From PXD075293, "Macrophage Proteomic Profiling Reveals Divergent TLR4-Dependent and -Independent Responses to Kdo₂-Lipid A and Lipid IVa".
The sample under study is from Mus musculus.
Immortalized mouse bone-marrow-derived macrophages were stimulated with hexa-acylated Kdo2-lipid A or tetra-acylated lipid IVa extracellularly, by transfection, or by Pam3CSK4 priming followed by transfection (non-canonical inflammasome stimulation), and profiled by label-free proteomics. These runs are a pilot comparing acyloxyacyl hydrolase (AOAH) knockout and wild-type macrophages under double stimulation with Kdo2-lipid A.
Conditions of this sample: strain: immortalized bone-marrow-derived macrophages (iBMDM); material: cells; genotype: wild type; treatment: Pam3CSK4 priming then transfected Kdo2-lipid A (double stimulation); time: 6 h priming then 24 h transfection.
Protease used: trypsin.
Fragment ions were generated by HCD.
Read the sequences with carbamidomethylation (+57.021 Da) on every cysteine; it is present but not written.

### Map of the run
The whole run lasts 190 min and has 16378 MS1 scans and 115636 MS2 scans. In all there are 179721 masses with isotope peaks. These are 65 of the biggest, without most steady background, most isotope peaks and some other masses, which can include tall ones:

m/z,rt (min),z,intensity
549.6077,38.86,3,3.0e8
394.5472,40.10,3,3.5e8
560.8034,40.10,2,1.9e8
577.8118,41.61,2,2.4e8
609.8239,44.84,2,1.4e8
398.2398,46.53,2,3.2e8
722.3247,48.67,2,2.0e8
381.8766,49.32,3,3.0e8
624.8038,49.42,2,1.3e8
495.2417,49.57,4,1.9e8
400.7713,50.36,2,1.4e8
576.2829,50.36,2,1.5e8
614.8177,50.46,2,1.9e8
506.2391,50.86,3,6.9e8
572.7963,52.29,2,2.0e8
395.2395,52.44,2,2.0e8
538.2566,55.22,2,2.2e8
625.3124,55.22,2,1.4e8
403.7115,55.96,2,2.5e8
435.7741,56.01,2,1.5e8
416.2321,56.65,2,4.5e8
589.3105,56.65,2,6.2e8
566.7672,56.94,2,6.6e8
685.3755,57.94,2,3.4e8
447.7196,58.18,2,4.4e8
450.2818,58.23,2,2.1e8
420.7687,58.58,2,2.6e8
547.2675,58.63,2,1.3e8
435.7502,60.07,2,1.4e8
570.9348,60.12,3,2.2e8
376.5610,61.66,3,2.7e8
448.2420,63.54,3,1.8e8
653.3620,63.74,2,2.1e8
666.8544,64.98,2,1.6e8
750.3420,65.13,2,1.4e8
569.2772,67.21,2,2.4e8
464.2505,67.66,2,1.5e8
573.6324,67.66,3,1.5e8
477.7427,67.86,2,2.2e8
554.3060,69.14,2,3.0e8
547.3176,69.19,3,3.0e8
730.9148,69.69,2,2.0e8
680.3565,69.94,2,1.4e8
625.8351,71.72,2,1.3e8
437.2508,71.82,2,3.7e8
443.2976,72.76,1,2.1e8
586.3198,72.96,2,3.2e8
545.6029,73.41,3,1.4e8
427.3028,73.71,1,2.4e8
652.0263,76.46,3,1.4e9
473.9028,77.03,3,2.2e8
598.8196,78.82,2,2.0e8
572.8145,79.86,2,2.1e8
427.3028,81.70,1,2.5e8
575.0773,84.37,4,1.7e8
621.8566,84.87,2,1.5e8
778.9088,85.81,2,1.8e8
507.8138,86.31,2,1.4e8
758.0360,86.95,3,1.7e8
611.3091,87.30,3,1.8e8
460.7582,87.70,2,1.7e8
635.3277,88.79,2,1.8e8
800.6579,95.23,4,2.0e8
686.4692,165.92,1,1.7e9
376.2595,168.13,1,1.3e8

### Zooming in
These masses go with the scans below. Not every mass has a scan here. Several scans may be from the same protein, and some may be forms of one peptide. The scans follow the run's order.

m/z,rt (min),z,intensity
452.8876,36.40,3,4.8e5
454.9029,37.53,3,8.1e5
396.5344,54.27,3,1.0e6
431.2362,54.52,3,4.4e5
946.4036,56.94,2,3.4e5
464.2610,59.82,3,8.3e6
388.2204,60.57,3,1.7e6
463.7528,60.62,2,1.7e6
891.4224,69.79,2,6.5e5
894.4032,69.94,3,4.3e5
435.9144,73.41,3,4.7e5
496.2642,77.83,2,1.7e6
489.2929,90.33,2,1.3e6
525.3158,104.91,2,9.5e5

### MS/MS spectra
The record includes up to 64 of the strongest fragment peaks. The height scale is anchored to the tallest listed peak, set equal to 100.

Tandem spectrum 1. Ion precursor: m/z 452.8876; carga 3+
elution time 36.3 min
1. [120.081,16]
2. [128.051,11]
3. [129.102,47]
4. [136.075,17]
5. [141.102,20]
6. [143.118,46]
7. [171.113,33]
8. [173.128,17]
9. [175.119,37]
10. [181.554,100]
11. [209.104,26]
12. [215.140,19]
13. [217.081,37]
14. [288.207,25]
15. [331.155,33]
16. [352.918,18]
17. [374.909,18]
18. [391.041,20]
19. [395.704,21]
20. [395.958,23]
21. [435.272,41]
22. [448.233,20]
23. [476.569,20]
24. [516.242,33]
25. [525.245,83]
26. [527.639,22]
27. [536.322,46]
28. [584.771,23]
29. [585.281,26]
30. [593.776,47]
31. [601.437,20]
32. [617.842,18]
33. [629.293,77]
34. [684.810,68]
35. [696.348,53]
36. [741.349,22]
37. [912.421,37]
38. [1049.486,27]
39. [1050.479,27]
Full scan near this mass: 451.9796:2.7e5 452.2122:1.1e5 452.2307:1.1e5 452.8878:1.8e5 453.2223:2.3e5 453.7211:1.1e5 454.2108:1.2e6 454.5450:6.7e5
Matches:
1. VAHHTDCTFIR, probability 99%
Source protein: 26S proteasome regulatory subunit 8 (Psmc5, P62196)
Fragment assignments:
y8(2+): 525.245
y10(2+): 629.293
y5: 696.348
y9(2+): 593.776
y4: 536.322
a2: 143.118
y3: 435.272
internal-TD: 217.081
y1: 175.119
y7: 912.421
b2: 171.113
b6(2+): 331.155
y8-H2O(2+): 516.242
y8: 1049.486
internal-AH: 209.104
y2: 288.207
y9-H2O(2+): 584.771
immonium F: 120.081

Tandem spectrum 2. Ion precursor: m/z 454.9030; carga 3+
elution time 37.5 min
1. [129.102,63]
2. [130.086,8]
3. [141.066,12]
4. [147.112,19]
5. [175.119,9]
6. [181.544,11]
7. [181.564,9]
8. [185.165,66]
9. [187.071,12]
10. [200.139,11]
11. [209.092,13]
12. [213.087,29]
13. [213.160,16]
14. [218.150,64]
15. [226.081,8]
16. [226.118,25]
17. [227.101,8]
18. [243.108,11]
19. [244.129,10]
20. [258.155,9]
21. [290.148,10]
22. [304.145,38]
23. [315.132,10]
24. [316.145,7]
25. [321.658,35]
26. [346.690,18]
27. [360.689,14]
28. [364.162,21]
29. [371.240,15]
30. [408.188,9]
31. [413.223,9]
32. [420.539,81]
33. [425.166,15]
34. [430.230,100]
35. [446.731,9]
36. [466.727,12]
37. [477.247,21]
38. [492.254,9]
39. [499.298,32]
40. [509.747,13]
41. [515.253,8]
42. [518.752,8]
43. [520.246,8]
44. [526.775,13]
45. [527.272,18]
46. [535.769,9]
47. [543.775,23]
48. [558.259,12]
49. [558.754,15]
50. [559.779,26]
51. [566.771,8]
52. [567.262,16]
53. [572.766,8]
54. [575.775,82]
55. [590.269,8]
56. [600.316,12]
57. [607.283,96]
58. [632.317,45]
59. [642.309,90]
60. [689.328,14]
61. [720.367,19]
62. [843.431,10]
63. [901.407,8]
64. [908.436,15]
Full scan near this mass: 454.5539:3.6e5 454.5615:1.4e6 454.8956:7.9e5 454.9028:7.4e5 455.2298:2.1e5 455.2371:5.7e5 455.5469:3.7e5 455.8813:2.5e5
Matches:
1. VLNQEEM[Oxidation]DKIK, probability 99%
Source protein: Caspase-1 (Casp1, P29452)
Fragment assignments:
y9(2+): 575.775
a2: 185.165
y1-H2O: 129.102
y10(2+): 632.317
y9-CH4SO(2+): 543.775
y1: 147.112
y9-NH3(2+): 567.262
b2: 213.160
y7: 908.436
y8-H2O(2+): 509.747
y10-CH4SO(2+): 600.316
y8(2+): 518.752
y1-NH3: 130.086
y9-H2O(2+): 566.771

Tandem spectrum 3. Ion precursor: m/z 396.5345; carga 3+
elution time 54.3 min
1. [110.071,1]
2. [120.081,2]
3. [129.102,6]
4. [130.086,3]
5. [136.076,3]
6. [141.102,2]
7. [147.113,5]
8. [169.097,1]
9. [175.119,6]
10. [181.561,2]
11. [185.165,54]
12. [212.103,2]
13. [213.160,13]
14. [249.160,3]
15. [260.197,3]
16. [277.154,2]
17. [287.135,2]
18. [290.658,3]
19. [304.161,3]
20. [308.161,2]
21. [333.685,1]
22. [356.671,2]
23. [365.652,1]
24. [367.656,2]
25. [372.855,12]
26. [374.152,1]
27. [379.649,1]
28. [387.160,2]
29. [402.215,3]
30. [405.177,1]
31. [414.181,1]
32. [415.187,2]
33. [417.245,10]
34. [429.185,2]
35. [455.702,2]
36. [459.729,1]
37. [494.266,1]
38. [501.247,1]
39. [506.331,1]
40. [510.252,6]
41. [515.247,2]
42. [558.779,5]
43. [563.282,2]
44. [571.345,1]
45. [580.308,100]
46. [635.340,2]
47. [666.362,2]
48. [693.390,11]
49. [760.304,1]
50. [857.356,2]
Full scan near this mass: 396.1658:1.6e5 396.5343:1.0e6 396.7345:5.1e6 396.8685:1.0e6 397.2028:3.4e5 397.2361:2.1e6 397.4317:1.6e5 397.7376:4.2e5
Matches:
1. APTDHCFVLK, probability 90%
Source protein: Amyloid beta A4 precursor protein-binding family B member 1-interacting protein (Apbb1ip, Q8R5A3)
Fragment assignments:
y9(3+): 372.855
y1-H2O: 129.102
y8(2+): 510.252
y1: 147.113
y9(2+): 558.779
y6(2+): 402.215
y1-NH3: 130.086
y2: 260.197
y5: 666.362
a2: 141.102
immonium F: 120.081
y4: 506.331
y7(2+): 459.729
y8-H2O(2+): 501.247
y5(2+): 333.685
b2: 169.097
immonium H: 110.071

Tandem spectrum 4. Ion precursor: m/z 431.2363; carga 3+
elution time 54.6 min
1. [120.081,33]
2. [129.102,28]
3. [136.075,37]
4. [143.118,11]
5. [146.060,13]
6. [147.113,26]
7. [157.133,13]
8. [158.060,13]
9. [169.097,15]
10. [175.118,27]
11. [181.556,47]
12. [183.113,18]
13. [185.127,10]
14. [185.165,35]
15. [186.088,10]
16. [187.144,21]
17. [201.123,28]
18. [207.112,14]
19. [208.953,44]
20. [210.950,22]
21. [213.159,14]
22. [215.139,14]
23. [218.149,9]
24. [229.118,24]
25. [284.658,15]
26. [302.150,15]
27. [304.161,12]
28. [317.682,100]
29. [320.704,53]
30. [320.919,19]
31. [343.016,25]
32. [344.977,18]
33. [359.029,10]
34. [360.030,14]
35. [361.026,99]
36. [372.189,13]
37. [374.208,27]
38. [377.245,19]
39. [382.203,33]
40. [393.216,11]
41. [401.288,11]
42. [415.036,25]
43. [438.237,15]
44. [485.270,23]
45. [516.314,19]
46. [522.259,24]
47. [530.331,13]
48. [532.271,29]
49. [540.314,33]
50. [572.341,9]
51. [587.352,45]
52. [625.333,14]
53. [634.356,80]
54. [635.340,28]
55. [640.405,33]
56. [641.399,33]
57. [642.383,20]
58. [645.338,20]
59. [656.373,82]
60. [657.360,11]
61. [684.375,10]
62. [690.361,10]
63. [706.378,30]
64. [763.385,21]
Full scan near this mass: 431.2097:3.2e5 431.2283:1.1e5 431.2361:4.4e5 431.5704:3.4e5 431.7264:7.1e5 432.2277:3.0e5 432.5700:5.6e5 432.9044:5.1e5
Matches:
1. KENLTALEM[Oxidation]VK, probability 85%
Source protein: Caspase-1 (Casp1, P29452)
Fragment assignments:
y6: 706.378
y1-H2O: 129.102
y5: 635.340
y1: 147.113
y4: 522.259
b4: 485.270
y6-CH4SO: 642.383
b5-H2O(2+): 284.658
b3: 372.189
b6: 657.360
y3: 393.216

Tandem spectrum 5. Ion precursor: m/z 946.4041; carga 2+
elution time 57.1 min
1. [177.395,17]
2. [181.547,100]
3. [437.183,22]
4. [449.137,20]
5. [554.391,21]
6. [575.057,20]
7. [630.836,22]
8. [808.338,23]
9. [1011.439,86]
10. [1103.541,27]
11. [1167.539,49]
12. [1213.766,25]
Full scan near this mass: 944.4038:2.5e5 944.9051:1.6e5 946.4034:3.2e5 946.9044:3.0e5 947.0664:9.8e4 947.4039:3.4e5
Matches:
1. IYCCGAGVAADTEM[Oxidation]TTR, probability 90%
Source protein: Proteasome subunit beta type-10 (Psmb10, O35955)
Fragment assignments:
y9: 1011.439
y11: 1167.539
y15(2+): 808.338
b3: 437.183

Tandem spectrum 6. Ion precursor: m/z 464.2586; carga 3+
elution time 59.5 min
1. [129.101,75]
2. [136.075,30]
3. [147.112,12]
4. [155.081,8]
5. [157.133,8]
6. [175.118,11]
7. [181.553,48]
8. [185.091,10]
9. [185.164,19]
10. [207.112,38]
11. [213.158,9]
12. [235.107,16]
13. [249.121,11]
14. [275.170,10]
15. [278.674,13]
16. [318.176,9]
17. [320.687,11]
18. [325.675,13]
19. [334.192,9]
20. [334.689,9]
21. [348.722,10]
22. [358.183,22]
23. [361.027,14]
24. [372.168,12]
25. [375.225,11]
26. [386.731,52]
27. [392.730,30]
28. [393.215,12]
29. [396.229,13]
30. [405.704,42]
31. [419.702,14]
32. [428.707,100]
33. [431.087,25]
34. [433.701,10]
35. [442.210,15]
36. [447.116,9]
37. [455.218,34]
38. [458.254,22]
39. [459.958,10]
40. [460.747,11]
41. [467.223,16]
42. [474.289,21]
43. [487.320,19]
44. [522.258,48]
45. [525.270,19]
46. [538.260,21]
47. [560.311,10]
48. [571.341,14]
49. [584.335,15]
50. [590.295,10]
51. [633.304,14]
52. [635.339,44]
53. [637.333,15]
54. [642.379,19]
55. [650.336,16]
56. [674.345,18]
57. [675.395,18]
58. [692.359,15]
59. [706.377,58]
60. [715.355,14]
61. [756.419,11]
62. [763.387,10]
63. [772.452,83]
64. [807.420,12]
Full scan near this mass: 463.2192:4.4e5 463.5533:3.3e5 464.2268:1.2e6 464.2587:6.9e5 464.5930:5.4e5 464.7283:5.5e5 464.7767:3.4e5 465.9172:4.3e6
Against scan 4, this peptide measures about 99.07 Da heavier. Shared peaks include that scan's y1, y3, y4, y5 and y6. Shifted by that mass: scan 4's b4 to 584.335 (b5 here), b6 to 756.419 (b7 here).
Matches:
1. VKENLTALEM[Oxidation]VK, probability 99%
Source protein: Caspase-1 (Casp1, P29452)
Fragment assignments:
y1-H2O: 129.101
y6: 706.377
y4: 522.258
y5: 635.339
p-H2O(3+): 458.254
y6-CH4SO: 642.379
y11-H2O(2+): 637.333
b5: 584.335
y5-CH4SO: 571.341
y1: 147.112
y7: 807.420
y3: 393.215
b7: 756.419
y5(2+): 318.176
b6-H2O(2+): 334.192

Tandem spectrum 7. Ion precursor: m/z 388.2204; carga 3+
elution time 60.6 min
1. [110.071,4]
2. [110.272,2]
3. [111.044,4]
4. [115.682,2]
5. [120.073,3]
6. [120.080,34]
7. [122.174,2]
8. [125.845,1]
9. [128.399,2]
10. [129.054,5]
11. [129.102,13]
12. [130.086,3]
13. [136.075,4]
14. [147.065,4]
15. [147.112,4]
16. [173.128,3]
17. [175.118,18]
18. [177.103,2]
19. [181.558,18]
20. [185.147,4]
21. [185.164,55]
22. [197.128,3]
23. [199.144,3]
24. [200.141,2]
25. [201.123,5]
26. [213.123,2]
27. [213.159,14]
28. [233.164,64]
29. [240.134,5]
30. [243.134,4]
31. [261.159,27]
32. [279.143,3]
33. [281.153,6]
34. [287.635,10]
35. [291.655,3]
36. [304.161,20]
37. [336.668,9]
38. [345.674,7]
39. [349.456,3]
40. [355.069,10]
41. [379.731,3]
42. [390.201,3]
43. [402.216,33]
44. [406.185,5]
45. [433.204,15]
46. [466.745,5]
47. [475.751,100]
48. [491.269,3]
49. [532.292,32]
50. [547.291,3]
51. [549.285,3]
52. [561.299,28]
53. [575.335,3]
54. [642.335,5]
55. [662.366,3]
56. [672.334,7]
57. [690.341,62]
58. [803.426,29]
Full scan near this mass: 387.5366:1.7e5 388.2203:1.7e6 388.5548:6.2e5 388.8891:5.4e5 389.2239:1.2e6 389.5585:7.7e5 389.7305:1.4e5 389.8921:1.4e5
Matches:
1. VLFLEKEER, probability 99%
Source protein: Amyloid beta A4 precursor protein-binding family B member 1-interacting protein (Apbb1ip, Q8R5A3)
Fragment assignments:
y7(2+): 475.751
internal-LF-CO: 233.164
y5: 690.341
a2: 185.164
immonium F: 120.080
y6(2+): 402.216
y8(2+): 532.292
y6: 803.426
y4: 561.299
internal-LF: 261.159
y2: 304.161
y1: 175.118
y3: 433.204
b2: 213.159
y5-H2O(2+): 336.668
y5(2+): 345.674
y5-H2O: 672.334
y4(2+): 281.153
y7-H2O(2+): 466.745
internal-LE: 243.134
internal-FLE: 390.201

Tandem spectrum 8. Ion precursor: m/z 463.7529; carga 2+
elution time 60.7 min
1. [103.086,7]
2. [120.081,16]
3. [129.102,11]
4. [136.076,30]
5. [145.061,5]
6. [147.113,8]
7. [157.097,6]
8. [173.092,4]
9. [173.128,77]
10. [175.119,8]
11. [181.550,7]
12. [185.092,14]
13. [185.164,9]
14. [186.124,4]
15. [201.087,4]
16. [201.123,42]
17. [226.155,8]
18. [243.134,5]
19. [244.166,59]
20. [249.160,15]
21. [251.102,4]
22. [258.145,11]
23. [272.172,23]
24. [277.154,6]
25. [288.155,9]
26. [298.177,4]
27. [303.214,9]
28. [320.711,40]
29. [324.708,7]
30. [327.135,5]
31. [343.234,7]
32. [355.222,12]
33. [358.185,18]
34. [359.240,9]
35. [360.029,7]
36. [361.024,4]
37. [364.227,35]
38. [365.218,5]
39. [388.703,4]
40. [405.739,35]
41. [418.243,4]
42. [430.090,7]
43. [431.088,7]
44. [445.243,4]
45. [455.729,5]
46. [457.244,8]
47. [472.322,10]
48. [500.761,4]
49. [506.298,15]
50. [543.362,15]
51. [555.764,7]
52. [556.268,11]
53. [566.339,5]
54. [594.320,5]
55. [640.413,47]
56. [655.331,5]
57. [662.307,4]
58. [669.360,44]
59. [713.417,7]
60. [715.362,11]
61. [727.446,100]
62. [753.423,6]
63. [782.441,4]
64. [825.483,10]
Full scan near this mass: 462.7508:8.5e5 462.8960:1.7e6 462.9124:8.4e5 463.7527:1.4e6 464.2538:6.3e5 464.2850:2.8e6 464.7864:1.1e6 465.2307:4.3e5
Matches:
1. SGIYYVPK, probability 99%
Source protein: Amyloid beta A4 precursor protein-binding family B member 1-interacting protein (Apbb1ip, Q8R5A3)
Fragment assignments:
y2: 244.166
y5: 669.360
immonium Y: 136.076
y4: 506.298
b3: 258.145
y1-H2O: 129.102
y1: 147.113
y2-H2O: 226.155
y3: 343.234
b2: 145.061
y6: 782.441

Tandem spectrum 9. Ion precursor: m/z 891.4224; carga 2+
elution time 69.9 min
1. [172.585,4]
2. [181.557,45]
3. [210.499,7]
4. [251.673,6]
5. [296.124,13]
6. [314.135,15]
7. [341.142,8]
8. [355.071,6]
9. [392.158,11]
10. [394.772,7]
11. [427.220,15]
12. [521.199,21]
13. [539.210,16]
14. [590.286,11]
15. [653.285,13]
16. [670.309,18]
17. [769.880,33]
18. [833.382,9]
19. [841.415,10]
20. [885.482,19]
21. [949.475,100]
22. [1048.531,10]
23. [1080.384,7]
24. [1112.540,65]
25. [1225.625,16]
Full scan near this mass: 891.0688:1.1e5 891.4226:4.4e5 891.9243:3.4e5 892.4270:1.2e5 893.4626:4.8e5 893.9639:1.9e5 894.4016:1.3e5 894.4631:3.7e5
Matches:
1. ENPSEIYPIM[Oxidation]NTTTR, probability 90%
Source protein: Caspase-1 (Casp1, P29452)
Fragment assignments:
y8: 949.475
y9: 1112.540
y13(2+): 769.880
y8-CH4SO: 885.482
b6: 670.309
y10: 1225.625
b5-H2O: 539.210
internal-PSE: 314.135
internal-PSEI: 427.220
internal-PSE-H2O: 296.124
b6-NH3: 653.285
internal-PSEIY: 590.286
b3: 341.142

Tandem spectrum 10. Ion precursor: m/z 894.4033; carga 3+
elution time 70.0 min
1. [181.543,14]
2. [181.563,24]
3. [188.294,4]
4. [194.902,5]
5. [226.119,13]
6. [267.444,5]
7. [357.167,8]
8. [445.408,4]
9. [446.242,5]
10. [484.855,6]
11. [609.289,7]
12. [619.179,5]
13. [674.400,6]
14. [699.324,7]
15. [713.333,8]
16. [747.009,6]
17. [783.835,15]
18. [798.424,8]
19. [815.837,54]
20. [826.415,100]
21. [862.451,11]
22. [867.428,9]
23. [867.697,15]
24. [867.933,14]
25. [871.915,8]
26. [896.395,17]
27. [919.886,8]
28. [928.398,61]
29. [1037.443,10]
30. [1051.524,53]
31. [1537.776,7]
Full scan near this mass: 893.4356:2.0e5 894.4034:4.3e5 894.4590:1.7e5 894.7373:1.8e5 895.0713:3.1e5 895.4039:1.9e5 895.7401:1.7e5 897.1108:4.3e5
Matches:
1. RQENQGLPGAPGNSEQDFM[Oxidation]SDLM[Oxidation]K, probability 60%
Source protein: Amyloid beta A4 precursor protein-binding family B member 1-interacting protein (Apbb1ip, Q8R5A3), if the peptide is right
Fragment assignments:
b7: 826.415
y17(2+): 928.398
y14(2+): 815.837
b10: 1051.524
y17-CH4SO(2+): 896.395
y14-CH4SO(2+): 783.835
internal-PGA: 226.119
b6: 713.333
a7: 798.424
b6(2+): 357.167
y17-NH3(2+): 919.886
y5: 609.289

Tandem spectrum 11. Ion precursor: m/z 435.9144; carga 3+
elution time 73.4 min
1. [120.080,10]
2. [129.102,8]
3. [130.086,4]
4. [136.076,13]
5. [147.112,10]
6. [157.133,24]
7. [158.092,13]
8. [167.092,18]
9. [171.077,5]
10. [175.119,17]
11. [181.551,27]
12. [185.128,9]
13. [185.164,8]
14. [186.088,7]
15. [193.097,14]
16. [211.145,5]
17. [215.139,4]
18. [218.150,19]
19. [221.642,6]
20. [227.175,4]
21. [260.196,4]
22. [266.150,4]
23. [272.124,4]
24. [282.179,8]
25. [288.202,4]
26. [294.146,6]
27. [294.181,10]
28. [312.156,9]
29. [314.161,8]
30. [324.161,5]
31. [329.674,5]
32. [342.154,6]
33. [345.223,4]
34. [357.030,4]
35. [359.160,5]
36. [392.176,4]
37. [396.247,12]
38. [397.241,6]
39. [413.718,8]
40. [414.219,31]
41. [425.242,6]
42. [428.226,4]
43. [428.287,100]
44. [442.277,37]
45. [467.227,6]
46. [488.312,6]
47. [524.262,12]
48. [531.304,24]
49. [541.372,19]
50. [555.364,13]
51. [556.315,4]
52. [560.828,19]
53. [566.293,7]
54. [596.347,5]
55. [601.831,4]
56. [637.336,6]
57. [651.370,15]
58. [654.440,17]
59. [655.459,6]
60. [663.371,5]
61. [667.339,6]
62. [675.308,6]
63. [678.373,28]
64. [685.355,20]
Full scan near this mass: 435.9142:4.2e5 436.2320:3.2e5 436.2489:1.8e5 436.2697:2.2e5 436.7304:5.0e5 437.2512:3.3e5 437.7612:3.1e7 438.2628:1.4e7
Matches:
1. NASLEHVLPGLR, probability 99%
Source protein: Proteasome subunit beta type-10 (Psmb10, O35955)
Fragment assignments:
y4: 442.277
y10(2+): 560.828
y6: 654.440
y1: 175.119
a2: 158.092
y5: 555.364
y7(2+): 396.247
b2: 186.088
y4(2+): 221.642
internal-SLEH: 467.227
y11(2+): 596.347
y2: 288.202
y3: 345.223

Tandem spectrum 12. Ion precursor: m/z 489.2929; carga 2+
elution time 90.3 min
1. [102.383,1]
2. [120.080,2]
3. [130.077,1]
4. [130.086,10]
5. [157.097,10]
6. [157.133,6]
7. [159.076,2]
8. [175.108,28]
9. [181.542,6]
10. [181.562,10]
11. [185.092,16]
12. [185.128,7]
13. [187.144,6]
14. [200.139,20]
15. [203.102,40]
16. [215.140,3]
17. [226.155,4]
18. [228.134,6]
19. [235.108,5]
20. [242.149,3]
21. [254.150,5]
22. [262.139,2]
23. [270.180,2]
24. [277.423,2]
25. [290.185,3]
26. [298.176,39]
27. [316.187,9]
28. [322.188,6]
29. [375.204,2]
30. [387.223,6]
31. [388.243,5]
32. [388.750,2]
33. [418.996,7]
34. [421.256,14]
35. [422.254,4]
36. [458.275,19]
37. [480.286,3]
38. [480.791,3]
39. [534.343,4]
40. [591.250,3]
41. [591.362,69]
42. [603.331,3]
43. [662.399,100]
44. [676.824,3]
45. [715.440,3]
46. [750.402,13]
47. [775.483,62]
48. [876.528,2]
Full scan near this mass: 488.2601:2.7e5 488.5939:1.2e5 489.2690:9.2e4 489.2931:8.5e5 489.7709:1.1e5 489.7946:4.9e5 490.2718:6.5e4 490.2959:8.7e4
Matches:
1. TTIAGLVFR, probability 99%
Source protein: Proteasome subunit beta type-10 (Psmb10, O35955)
Fragment assignments:
y6: 662.399
y5: 591.362
y7: 775.483
b2: 203.102
b3-H2O: 298.176
a2: 175.108
b2-H2O: 185.092
y3: 421.256
b3: 316.187
internal-IA: 185.128
internal-TI-CO: 187.144
y2: 322.188
internal-IA-CO: 157.133
b4: 387.223
y7(2+): 388.243
y4: 534.343
p-H2O(2+) iso1: 480.791
internal-TI: 215.140
p-H2O(2+): 480.286
internal-IAG: 242.149
immonium F: 120.080
y8: 876.528
internal-GLV: 270.180

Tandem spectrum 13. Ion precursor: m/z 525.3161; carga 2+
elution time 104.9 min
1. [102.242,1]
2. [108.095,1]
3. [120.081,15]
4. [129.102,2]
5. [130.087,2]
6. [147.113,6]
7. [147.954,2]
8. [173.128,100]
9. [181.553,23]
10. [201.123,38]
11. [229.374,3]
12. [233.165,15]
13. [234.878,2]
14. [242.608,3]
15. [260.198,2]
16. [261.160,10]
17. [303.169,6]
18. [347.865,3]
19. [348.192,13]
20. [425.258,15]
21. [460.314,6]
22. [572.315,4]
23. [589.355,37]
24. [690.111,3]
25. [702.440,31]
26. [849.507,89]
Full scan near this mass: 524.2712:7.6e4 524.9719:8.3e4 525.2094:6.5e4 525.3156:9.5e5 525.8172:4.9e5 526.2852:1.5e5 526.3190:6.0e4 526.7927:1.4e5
Matches:
1. SLFIESLIK, probability 99%
Source protein: Caspase-1 (Casp1, P29452)
Fragment assignments:
a2: 173.128
y7: 849.507
b2: 201.123
y5: 589.355
y6: 702.440
immonium F: 120.081
internal-LF-CO: 233.165
y7(2+): 425.258
b3: 348.192
internal-LF: 261.160
y4: 460.314
y1: 147.113
y2: 260.198
y1-H2O: 129.102
y1-NH3: 130.087

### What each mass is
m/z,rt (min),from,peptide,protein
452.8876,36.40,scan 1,VAHHTDCTFIR,Psmc5
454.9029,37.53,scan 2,VLNQEEM[Oxidation]DKIK,Casp1
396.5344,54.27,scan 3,APTDHCFVLK,Apbb1ip
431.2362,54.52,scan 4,KENLTALEM[Oxidation]VK,Casp1
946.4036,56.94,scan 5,IYCCGAGVAADTEM[Oxidation]TTR,Psmb10
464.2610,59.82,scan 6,VKENLTALEM[Oxidation]VK,Casp1
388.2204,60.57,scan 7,VLFLEKEER,Apbb1ip
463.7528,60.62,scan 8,SGIYYVPK,Apbb1ip
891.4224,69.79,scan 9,ENPSEIYPIM[Oxidation]NTTTR,Casp1
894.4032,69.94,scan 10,RQENQGLPGAPGNSEQDFM[Oxidation]SDLM[Oxidation]K (uncertain),"Apbb1ip, if the peptide is right"
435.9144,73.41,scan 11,NASLEHVLPGLR,Psmb10
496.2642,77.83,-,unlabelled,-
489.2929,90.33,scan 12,TTIAGLVFR,Psmb10
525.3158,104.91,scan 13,SLFIESLIK,Casp1

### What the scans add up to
- Scans 2, 4, 6, 9 and 13: 5 peptides of Caspase-1 (Casp1, P29452). These scans cover residues 34-44, 146-160, 201-212 and 345-353 of its 402 residues.
- Scans 3, 7 and 8: 3 peptides of Amyloid beta A4 precursor protein-binding family B member 1-interacting protein (Apbb1ip, Q8R5A3). These scans cover residues 258-266, 340-347 and 379-388 of its 670 residues. Scan 10 may belong here too.
- Scans 5, 11 and 12: 3 peptides of Proteasome subunit beta type-10 (Psmb10, O35955). These scans cover residues 20-31, 40-48 and 80-96 of its 273 residues.